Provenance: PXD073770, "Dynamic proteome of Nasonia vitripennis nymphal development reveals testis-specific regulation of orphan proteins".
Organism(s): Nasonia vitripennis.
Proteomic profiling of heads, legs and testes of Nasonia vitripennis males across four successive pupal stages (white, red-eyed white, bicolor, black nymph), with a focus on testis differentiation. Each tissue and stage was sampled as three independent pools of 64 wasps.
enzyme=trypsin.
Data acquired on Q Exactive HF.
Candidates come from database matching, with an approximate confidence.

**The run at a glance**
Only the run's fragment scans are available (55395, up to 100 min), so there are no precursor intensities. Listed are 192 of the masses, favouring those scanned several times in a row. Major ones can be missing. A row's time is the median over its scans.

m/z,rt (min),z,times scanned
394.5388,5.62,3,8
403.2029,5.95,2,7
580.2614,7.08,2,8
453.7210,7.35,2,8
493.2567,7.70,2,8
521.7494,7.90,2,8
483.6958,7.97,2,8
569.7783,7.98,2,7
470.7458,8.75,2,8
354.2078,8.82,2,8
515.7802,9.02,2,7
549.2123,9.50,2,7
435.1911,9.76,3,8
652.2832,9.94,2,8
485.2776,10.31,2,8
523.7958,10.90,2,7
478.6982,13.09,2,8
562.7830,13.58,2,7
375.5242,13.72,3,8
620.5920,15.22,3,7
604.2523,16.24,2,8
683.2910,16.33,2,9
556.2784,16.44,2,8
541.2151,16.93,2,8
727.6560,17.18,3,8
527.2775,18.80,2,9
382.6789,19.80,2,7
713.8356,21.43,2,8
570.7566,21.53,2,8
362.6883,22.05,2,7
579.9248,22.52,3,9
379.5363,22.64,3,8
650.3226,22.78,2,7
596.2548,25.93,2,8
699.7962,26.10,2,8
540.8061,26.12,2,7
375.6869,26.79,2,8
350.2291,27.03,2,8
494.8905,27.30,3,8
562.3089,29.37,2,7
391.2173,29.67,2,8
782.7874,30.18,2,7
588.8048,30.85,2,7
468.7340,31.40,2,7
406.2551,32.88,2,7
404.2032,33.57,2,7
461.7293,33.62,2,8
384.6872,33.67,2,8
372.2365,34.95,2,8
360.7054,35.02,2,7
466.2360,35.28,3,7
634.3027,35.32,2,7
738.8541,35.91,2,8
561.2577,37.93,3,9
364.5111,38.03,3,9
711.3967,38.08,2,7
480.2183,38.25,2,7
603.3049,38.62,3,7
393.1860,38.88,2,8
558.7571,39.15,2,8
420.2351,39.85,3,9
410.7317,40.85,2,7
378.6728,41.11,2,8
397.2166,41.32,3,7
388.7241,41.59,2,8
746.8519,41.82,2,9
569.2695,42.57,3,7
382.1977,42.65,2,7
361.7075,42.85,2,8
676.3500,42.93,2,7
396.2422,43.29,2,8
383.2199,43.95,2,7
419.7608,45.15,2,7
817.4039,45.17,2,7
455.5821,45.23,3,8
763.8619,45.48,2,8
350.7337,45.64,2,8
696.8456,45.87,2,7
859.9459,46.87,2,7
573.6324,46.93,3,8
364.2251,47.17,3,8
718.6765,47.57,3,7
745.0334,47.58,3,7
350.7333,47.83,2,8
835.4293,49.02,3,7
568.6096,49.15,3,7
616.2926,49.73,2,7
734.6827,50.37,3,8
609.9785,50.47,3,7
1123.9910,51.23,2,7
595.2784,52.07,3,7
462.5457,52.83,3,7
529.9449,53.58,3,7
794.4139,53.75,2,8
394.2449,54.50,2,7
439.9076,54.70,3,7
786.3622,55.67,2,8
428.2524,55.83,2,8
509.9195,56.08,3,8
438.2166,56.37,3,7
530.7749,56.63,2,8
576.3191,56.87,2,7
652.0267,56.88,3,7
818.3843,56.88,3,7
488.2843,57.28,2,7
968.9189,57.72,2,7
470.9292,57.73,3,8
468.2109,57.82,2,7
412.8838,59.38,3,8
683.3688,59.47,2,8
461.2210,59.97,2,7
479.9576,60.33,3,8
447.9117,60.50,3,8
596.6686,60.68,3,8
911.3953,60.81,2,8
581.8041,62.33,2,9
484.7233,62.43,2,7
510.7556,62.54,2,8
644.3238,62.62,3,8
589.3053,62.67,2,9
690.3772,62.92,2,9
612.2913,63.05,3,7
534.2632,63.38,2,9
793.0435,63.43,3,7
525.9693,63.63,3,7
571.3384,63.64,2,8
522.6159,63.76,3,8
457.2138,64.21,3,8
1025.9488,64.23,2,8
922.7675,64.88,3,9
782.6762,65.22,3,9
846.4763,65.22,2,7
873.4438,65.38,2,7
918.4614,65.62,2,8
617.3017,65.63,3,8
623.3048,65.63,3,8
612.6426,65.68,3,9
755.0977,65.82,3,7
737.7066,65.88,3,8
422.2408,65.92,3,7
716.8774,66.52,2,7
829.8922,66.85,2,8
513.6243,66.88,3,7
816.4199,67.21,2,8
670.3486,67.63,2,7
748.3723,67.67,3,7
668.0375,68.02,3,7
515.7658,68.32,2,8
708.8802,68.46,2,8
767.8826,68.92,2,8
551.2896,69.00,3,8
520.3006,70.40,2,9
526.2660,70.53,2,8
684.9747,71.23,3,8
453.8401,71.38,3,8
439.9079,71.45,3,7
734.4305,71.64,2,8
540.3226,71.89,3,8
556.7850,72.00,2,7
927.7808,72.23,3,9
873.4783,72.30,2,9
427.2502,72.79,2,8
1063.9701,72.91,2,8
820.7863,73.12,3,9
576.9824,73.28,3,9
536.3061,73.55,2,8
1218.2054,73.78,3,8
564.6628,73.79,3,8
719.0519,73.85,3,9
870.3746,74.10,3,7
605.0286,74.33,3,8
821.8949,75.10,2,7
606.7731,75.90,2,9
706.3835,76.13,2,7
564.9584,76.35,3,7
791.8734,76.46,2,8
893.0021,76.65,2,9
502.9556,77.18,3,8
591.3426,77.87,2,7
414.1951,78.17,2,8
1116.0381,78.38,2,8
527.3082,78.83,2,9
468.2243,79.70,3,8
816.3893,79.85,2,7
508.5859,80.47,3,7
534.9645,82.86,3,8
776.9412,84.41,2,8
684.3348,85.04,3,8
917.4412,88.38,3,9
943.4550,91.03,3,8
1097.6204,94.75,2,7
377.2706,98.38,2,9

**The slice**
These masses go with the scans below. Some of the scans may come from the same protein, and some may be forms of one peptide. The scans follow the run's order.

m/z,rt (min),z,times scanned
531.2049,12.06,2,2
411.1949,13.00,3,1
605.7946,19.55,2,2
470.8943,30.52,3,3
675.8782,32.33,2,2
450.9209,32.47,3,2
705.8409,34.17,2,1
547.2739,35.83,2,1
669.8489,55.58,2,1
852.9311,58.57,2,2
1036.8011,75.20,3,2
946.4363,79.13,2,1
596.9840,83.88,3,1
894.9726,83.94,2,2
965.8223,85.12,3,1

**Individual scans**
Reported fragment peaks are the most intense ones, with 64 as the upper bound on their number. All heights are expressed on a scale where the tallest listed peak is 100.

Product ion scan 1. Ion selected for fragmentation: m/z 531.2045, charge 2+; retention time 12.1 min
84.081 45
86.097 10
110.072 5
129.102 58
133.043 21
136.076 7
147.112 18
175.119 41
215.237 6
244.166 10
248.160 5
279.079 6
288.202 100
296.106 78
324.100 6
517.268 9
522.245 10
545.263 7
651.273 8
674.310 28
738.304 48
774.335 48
Ion assignments:
175.119 → y1
651.273 → y5
738.304 → y6
324.100 → b2
674.310 → y6-CH4SO
133.043 → a1
296.106 → a2
136.076 → Y immonium
Suggested sequence: C(+57.02)YSEAM(+15.99)ER (confidence 90%)
From: glutamate synthase (NADH) (A0A7M7QRP9)

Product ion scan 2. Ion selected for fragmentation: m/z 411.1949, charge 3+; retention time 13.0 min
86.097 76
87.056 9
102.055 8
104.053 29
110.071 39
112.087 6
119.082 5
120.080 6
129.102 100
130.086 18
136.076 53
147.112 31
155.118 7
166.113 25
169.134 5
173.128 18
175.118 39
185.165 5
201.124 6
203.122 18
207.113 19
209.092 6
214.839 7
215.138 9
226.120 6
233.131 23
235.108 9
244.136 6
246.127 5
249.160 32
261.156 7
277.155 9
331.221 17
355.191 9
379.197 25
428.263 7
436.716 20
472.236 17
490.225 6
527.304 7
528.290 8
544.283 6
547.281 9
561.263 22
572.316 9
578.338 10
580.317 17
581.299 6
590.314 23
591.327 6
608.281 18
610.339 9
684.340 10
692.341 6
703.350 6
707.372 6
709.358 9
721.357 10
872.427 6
Ion assignments:
147.112 → y1
580.317 → y4
709.358 → y5
355.191 → y5 2+
872.427 → y6
436.716 → y6 2+
472.236 → y7 2+
129.102 → y1-H2O
130.086 → y1-NH3
692.341 → y5-NH3
87.056 → a1
102.055 → E immonium
112.087 → R-NH3 immonium
136.076 → Y immonium
Suggested sequence: NSSAYENYRK (confidence 99%)
From: glutamate synthase (NADH) (A0A7M7QRP9)

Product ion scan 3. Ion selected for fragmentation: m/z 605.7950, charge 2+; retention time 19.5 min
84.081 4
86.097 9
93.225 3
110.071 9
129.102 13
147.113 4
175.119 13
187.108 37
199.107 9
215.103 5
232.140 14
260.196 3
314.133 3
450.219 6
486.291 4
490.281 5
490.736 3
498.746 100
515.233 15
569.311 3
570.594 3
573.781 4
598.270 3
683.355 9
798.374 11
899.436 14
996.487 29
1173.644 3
Ion assignments:
175.119 → y1
232.140 → y2
569.311 → y5
683.355 → y6
798.374 → y7
899.436 → y8
450.219 → y8 2+
996.487 → y9
498.746 → y9 2+
215.103 → b2
187.108 → a2
199.107 → int PT
314.133 → int PTD
86.097 → L/I immonium
110.071 → H immonium
Suggested sequence: DVPTDNSHIGR (confidence 99%)
From: glutamate synthase (NADH) (A0A7M7QRP9)

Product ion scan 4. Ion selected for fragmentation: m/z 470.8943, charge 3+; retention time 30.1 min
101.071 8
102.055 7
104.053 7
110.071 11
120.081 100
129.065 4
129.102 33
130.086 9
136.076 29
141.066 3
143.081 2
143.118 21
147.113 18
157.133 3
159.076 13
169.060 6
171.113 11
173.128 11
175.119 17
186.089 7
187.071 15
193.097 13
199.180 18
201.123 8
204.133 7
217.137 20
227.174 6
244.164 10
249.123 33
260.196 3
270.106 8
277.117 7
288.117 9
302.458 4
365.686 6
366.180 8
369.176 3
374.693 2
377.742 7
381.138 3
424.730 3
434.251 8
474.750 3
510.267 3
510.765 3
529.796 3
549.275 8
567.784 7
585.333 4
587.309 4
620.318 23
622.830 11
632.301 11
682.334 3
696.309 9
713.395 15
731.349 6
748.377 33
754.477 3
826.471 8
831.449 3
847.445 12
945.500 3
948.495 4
Ion assignments:
175.119 → y1
549.275 → y4
620.318 → y5
748.377 → y6
374.693 → y6 2+
847.445 → y7
731.349 → y6-NH3
365.686 → y6-H2O 2+
366.180 → y6-NH3 2+
101.071 → Q immonium
102.055 → E immonium
104.053 → M immonium
Suggested sequence: TSM(+15.99)EVVQAC(+57.02)TLR (confidence 90%)
From: glutamate synthase (NADH) (A0A7M7QRP9)

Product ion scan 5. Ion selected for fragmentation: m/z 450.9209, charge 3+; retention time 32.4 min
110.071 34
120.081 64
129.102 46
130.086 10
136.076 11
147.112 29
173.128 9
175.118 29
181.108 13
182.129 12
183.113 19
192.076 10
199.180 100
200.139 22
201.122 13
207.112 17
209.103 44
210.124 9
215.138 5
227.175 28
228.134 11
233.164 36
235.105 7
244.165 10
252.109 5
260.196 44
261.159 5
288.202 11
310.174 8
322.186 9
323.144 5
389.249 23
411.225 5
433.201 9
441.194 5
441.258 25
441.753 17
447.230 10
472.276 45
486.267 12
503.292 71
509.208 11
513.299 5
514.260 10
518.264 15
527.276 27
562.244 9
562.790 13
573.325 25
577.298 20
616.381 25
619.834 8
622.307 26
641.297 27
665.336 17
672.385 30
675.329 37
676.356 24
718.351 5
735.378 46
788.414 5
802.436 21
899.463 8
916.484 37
Ion assignments:
175.118 → y1
288.202 → y2
389.249 → y3
503.292 → y4
616.381 → y5
802.436 → y7
916.484 → y8
527.276 → y9 2+
562.790 → y10 2+
227.175 → b2
735.378 → b7
486.267 → y4-NH3
899.463 → y8-NH3
518.264 → y9-H2O 2+
718.351 → b7-NH3
199.180 → a2
322.186 → int LAH
323.144 → int AHN
110.071 → H immonium
Suggested sequence: LLAHNGEINTLR (confidence 99%)
From: glutamate synthase (NADH) (A0A7M7QRP9)
Probable second peptide in the scan: LLIEDGNK/2 at m/z 451.25, with y1 147.112, y4 433.201, y5 562.244, y6 675.329, y7 788.414

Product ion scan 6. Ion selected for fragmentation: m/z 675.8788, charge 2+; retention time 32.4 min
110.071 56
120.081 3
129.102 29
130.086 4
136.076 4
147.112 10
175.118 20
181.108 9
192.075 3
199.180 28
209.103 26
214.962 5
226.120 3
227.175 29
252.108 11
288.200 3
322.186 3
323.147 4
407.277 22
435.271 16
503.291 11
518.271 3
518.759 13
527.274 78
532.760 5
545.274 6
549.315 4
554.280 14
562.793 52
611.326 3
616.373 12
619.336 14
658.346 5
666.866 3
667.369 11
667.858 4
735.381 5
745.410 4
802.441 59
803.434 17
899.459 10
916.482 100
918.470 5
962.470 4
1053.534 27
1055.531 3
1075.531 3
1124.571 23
The same neutral mass as scan 5, at another charge and at about the same time. Shared peaks include scan 5's y1, y2, y4, y5, y7, y8, y9 2+ and y10 2+.
Ion assignments:
175.118 → y1
288.200 → y2
503.291 → y4
616.373 → y5
745.410 → y6
802.441 → y7
916.482 → y8
1053.534 → y9
527.274 → y9 2+
1124.571 → y10
562.793 → y10 2+
619.336 → y11 2+
227.175 → b2
435.271 → b4
549.315 → b5
735.381 → b7
899.459 → y8-NH3
518.271 → y9-H2O 2+
518.759 → y9-NH3 2+
554.280 → y10-NH3 2+
199.180 → a2
407.277 → a4
666.866 → precursor-H2O 2+
667.369 → precursor-NH3 2+
181.108 → int AH-CO
209.103 → int AH
252.108 → int HN
322.186 → int LAH
323.147 → int AHN
110.071 → H immonium
Suggested sequence: LLAHNGEINTLR (confidence 99%)
From: glutamate synthase (NADH) (A0A7M7QRP9)

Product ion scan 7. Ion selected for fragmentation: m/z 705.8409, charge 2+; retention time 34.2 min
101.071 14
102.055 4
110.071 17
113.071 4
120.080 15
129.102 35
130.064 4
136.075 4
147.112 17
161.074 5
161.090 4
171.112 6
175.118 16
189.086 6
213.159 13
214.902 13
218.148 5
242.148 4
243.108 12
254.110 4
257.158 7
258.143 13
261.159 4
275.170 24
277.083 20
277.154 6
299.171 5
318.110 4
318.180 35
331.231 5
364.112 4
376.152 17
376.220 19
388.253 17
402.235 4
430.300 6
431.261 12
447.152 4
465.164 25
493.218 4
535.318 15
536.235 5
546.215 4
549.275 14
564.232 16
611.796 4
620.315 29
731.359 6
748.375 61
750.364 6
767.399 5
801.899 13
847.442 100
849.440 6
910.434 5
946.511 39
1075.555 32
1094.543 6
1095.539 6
Same neutral mass as scan 4, in a different charge state, but 4 min later. The peaks in common include that scan's y1, y4, y5, y6 and y7.
Ion assignments:
175.118 → y1
549.275 → y4
620.315 → y5
748.375 → y6
847.442 → y7
946.511 → y8
1075.555 → y9
611.796 → y10 2+
189.086 → b2
465.164 → b4
564.232 → b5
318.110 → b3-H2O
447.152 → b4-H2O
546.215 → b5-H2O
161.090 → a2
536.235 → a5
277.083 → int M(+15.99)E
299.171 → int VQA
376.152 → int M(+15.99)EV
101.071 → Q immonium
102.055 → E immonium
Suggested sequence: TSM(+15.99)EVVQAC(+57.02)TLR (confidence 99%)
From: glutamate synthase (NADH) (A0A7M7QRP9)

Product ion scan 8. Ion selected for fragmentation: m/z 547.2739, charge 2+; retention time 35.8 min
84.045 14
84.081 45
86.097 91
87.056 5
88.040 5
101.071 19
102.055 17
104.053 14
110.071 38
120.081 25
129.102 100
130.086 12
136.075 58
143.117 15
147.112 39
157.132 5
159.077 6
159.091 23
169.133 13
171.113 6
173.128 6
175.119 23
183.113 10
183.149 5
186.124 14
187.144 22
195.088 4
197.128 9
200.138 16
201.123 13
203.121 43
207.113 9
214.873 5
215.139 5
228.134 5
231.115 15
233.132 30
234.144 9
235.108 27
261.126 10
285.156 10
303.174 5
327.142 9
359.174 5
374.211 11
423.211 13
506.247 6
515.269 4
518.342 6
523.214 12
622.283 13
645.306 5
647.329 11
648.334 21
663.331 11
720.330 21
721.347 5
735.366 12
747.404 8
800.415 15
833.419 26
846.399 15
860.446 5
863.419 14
Ion assignments:
147.112 → y1
506.247 → y4
720.330 → y6
833.419 → y7
261.126 → b2
374.211 → b3
129.102 → y1-H2O
130.086 → y1-NH3
197.128 → b2-CH4SO
233.132 → a2
84.045 → E-H2O immonium
84.081 → K-NH3 immonium
86.097 → L/I immonium
88.040 → D immonium
102.055 → E immonium
104.053 → M immonium
Suggested sequence: M(+15.99)LLVDTEEK (confidence 95%)
From: glutamate synthase (NADH) (A0A7M7QRP9)

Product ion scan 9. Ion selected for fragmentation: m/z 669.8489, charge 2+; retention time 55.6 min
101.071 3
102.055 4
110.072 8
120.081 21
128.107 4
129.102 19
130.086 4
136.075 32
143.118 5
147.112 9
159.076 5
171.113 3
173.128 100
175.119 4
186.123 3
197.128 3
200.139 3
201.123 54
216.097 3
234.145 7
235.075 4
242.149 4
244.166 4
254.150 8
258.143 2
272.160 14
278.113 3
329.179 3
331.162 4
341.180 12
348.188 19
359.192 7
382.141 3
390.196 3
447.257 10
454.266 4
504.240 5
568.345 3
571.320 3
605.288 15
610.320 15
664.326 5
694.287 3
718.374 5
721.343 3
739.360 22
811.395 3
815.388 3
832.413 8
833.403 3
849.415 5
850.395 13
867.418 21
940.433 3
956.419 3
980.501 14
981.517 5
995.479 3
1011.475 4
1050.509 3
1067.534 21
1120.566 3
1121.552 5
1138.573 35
Ion assignments:
147.112 → y1
234.145 → y2
348.188 → y3
447.257 → y4
610.320 → y5
739.360 → y6
867.418 → y7
980.501 → y8
1067.534 → y9
1138.573 → y10
201.123 → b2
272.160 → b3
359.192 → b4
129.102 → y1-H2O
130.086 → y1-NH3
331.162 → y3-NH3
721.343 → y6-H2O
849.415 → y7-H2O
850.395 → y7-NH3
1050.509 → y9-NH3
1120.566 → y10-H2O
1121.552 → y10-NH3
254.150 → b3-H2O
341.180 → b4-H2O
454.266 → b5-H2O
173.128 → a2
244.166 → a3
159.076 → int AS
242.149 → int LQ
329.179 → int SLQ
101.071 → Q immonium
102.055 → E immonium
136.075 → Y immonium
Suggested sequence: SIASLQEYVNSK (confidence 99%)
From: glutamate synthase (NADH) (A0A7M7QRP9)
Probable second peptide in the scan: GKYSEVFEAYNITNNEK/3 at m/z 669.32, with b2 186.123, y3 390.196, y4 504.240, y5 605.288, b6 664.326, y6 718.374, b7 811.395, y7 832.413, b8 940.433, y8 995.479, b9 1011.475

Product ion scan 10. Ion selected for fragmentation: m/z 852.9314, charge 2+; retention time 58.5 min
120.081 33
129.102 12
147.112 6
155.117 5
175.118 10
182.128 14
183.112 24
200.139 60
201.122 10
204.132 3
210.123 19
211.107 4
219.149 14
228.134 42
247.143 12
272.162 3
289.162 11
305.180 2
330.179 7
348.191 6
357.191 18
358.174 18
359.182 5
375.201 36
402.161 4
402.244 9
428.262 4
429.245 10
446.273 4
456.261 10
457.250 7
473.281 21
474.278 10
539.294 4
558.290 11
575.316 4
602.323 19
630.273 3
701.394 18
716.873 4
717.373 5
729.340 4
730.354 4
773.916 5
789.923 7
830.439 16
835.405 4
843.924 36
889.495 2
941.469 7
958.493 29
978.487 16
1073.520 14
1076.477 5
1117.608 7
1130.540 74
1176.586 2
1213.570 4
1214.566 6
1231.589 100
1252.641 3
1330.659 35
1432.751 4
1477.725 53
Ion assignments:
175.118 → y1
289.162 → y2
402.244 → y3
473.281 → y4
602.323 → y5
701.394 → y6
830.439 → y7
958.493 → y8
1073.520 → y9
1130.540 → y10
1231.589 → y11
1330.659 → y12
1477.725 → y13
228.134 → b2
375.201 → b3
575.316 → b5
941.469 → y8-NH3
1213.570 → y11-H2O
210.123 → b2-H2O
211.107 → b2-NH3
357.191 → b3-H2O
358.174 → b3-NH3
456.261 → b4-H2O
558.290 → b5-NH3
1214.566 → b11-H2O
200.139 → a2
843.924 → precursor-H2O 2+
183.112 → int VT-H2O
201.122 → int VT
219.149 → int VF-CO
247.143 → int VF
330.179 → int FVT-H2O
348.191 → int FVT
402.161 → int TGDQ
120.081 → F immonium
Suggested sequence: QVFVTGDQEVEALNR (confidence 99%)
From: glutamate synthase (NADH) (A0A7M7QRP9)

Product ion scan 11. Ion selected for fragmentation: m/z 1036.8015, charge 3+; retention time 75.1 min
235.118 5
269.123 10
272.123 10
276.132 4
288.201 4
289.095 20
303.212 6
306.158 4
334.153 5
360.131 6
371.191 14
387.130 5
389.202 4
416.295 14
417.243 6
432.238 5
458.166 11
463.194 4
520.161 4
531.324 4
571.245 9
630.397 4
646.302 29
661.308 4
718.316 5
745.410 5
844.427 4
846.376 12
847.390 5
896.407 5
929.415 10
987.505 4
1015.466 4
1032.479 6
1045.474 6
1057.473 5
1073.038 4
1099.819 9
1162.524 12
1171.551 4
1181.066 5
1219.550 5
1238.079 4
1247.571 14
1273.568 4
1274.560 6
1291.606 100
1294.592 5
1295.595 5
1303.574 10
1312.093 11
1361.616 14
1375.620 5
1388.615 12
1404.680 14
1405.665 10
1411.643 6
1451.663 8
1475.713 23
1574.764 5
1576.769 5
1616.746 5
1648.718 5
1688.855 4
Ion assignments:
288.201 → y2
417.243 → y3
1291.606 → y10
646.302 → y10 2+
1404.680 → y11
1475.713 → y12
289.095 → b3
360.131 → b4
520.161 → b5
1274.560 → y10-NH3
Suggested sequence: GAC(+57.02)AC(+57.02)DNDTGDGAGVLVAIPHQYYADELR (confidence 90%)
From: glutamate synthase (NADH) (A0A7M7QRP9)

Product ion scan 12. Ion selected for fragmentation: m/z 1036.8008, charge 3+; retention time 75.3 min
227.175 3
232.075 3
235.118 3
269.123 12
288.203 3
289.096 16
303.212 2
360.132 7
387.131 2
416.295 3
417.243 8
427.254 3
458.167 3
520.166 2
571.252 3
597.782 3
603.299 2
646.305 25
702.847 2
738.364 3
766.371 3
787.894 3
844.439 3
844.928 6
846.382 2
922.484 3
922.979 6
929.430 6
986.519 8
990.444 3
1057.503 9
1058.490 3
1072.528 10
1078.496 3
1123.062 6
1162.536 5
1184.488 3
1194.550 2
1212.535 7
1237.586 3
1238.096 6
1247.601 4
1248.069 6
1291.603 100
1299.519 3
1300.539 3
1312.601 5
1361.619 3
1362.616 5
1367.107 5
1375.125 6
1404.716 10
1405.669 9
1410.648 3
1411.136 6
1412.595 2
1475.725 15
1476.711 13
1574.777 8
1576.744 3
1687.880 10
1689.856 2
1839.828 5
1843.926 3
Same precursor as scan 11 and at about the same time. Recurring here: that scan's b3, b4, b5, y2, y3, y10, y10 2+ and y12.
Ion assignments:
288.203 → y2
417.243 → y3
603.299 → y5
766.371 → y6
929.430 → y7
1057.503 → y8
1194.550 → y9
597.782 → y9 2+
1291.603 → y10
646.305 → y10 2+
702.847 → y11 2+
1475.725 → y12
738.364 → y12 2+
1574.777 → y13
787.894 → y13 2+
1687.880 → y14
844.439 → y14 2+
922.484 → y16 2+
986.519 → y18 2+
1072.528 → y20 2+
1123.062 → y21 2+
1237.586 → y23 2+
1375.125 → y25 2+
1410.648 → y26 2+
289.096 → b3
360.132 → b4
520.166 → b5
232.075 → int AC(+57.02)
235.118 → int PH
922.979 → y16 2+ iso1
1238.096 → y23 2+ iso1
Suggested sequence: GAC(+57.02)AC(+57.02)DNDTGDGAGVLVAIPHQYYADELR (confidence 99%)
From: glutamate synthase (NADH) (A0A7M7QRP9)

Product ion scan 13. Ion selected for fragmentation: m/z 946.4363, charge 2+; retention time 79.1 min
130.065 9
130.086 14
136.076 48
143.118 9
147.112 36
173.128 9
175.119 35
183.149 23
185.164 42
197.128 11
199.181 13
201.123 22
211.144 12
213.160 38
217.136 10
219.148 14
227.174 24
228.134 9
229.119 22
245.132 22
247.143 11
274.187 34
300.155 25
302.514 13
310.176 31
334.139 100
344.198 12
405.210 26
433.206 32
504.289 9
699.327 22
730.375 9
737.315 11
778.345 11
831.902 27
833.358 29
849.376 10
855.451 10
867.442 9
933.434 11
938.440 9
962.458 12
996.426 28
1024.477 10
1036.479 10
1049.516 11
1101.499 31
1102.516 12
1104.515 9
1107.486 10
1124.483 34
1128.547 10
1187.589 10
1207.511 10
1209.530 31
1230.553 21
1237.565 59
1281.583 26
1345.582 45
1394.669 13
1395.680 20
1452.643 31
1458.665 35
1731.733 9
Ion assignments:
147.112 → y1
310.176 → y2
867.442 → y7
1101.499 → y9
1230.553 → y10
1345.582 → y11
1458.665 → y12
334.139 → b3
433.206 → b4
130.086 → y1-NH3
1281.583 → y11-CH4SO
1394.669 → y12-CH4SO
405.210 → a4
136.076 → Y immonium
1395.680 → y12-CH4SO iso1
Suggested sequence: ADFVLDESM(+15.99)TDDLIYK selected as M+1 (confidence 99%)
From: glutamate synthase (NADH) (A0A7M7QRP9)

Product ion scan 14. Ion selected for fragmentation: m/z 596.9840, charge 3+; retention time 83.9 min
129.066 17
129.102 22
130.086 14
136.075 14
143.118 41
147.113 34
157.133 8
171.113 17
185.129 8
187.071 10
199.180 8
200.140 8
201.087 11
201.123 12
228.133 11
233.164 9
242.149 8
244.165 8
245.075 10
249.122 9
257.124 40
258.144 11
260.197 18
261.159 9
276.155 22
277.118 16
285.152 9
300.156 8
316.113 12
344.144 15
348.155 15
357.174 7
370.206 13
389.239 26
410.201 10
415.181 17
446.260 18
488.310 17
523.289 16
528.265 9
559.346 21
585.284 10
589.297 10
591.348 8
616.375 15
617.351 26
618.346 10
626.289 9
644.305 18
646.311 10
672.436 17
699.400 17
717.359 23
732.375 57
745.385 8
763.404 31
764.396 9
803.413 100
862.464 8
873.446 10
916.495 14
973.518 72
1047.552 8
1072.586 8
Ion assignments:
147.113 → y1
276.155 → y2
389.239 → y3
488.310 → y4
617.351 → y5
732.375 → y6
803.413 → y7
916.495 → y8
973.518 → y9
1072.586 → y10
129.066 → b2
257.124 → b3
370.206 → b4
646.311 → b6
717.359 → b7
873.446 → b9
129.102 → y1-H2O
130.086 → y1-NH3
258.144 → y2-H2O
143.118 → int AV-CO
157.133 → int LA-CO
171.113 → int AV
185.129 → int LA
187.071 → int AD
201.087 → int EA
228.133 → int AVG
233.164 → int IF-CO
242.149 → int QI
245.075 → int DE
249.122 → int FE-CO
261.159 → int IF
277.118 → int FE
300.156 → int EAV
316.113 → int ADE
344.144 → int DEV
348.155 → int FEA
357.174 → int EAVG
415.181 → int ADEV
Suggested sequence: GAQIFEAVGLADEVIEK (confidence 99%)
From: glutamate synthase (NADH) (A0A7M7QRP9)
Probable second peptide in the scan: QMAEIAVNAVM(+15.99)AVADLK/3 at m/z 597.31, with y2 260.197, y4 446.260, b6 644.305, y7 763.404, y8 862.464, y10 1047.552

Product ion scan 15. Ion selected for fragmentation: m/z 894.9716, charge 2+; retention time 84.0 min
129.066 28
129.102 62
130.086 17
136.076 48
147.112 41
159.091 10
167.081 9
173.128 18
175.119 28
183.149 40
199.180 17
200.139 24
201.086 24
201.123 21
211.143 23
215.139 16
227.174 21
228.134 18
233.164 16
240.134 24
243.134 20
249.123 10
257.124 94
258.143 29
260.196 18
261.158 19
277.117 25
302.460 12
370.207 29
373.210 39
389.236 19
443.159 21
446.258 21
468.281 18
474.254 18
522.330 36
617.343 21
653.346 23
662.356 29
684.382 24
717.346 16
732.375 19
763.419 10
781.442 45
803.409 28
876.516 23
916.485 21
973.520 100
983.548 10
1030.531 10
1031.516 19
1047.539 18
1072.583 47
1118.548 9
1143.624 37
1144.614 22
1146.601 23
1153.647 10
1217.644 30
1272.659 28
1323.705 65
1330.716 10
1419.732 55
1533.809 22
The same neutral mass as scan 14, at another charge and at about the same time. Shared peaks include scan 14's y1, y3, y5, y6, y7, y8, y9 and y10.
Ion assignments:
147.112 → y1
389.236 → y3
617.343 → y5
732.375 → y6
803.409 → y7
916.485 → y8
973.520 → y9
1072.583 → y10
1143.624 → y11
1272.659 → y12
1419.732 → y13
129.066 → b2
257.124 → b3
370.207 → b4
717.346 → b7
129.102 → y1-H2O
130.086 → y1-NH3
258.143 → y2-H2O
228.134 → int AVG
Suggested sequence: GAQIFEAVGLADEVIEK (confidence 99%)
From: glutamate synthase (NADH) (A0A7M7QRP9)

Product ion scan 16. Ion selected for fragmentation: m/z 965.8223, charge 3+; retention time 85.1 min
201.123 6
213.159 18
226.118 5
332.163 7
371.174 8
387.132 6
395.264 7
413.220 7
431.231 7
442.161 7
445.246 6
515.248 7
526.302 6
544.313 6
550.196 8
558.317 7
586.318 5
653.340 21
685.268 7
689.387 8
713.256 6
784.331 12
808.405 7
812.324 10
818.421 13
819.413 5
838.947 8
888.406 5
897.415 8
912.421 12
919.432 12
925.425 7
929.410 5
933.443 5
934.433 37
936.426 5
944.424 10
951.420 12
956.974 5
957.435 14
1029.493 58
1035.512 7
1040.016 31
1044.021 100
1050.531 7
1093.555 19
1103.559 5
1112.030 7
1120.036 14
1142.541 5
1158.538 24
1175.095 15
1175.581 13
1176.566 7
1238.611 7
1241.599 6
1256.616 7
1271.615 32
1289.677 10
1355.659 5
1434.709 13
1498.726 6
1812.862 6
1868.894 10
Ion assignments:
558.317 → y4
1029.493 → y8
515.248 → y8 2+
1158.538 → y9
1271.615 → y10
1498.726 → y12
1868.894 → y16
1040.016 → y18 2+
1120.036 → y19 2+
1176.566 → y20 2+
213.159 → b2
431.231 → b4
544.313 → b5
413.220 → b4-H2O
526.302 → b5-H2O
332.163 → int MSL
371.174 → int LC(+57.02)P
445.246 → int MSLL
Suggested sequence: IVMSLLC(+57.02)PIGPESNILEPNEMFVHR (confidence 90%)
From: glutamate synthase (NADH) (A0A7M7QRP9)

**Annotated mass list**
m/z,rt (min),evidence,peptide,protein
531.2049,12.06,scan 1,C(+57.02)YSEAM(+15.99)ER,glutamate synthase (NADH) (A0A7M7QRP9)
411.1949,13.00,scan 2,NSSAYENYRK,glutamate synthase (NADH) (A0A7M7QRP9)
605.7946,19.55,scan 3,DVPTDNSHIGR,glutamate synthase (NADH) (A0A7M7QRP9)
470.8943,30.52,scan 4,TSM(+15.99)EVVQAC(+57.02)TLR,glutamate synthase (NADH) (A0A7M7QRP9)
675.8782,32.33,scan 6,LLAHNGEINTLR,glutamate synthase (NADH) (A0A7M7QRP9)
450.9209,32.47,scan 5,LLAHNGEINTLR,glutamate synthase (NADH) (A0A7M7QRP9)
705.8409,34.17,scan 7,TSM(+15.99)EVVQAC(+57.02)TLR,glutamate synthase (NADH) (A0A7M7QRP9)
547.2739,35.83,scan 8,M(+15.99)LLVDTEEK,glutamate synthase (NADH) (A0A7M7QRP9)
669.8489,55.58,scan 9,SIASLQEYVNSK,glutamate synthase (NADH) (A0A7M7QRP9)
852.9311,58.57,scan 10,QVFVTGDQEVEALNR,glutamate synthase (NADH) (A0A7M7QRP9)
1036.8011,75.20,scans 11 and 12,GAC(+57.02)AC(+57.02)DNDTGDGAGVLVAIPHQYYADELR,glutamate synthase (NADH) (A0A7M7QRP9)
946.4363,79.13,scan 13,ADFVLDESM(+15.99)TDDLIYK selected as M+1,glutamate synthase (NADH) (A0A7M7QRP9)
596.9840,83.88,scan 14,GAQIFEAVGLADEVIEK,glutamate synthase (NADH) (A0A7M7QRP9)
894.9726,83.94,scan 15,GAQIFEAVGLADEVIEK,glutamate synthase (NADH) (A0A7M7QRP9)
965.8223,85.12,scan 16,IVMSLLC(+57.02)PIGPESNILEPNEMFVHR,glutamate synthase (NADH) (A0A7M7QRP9)

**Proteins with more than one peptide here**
- Scans 1, 2, 3, 4, 5, 6, 7, 8, 9, 10, 11, 12, 13, 14, 15 and 16: 12 peptides of glutamate synthase (NADH) (A0A7M7QRP9). These scans cover residues 56-84, 132-142, 153-167, 247-258, 411-419, 564-588, 728-751, 770-786 and 846-879 of its 2075 residues.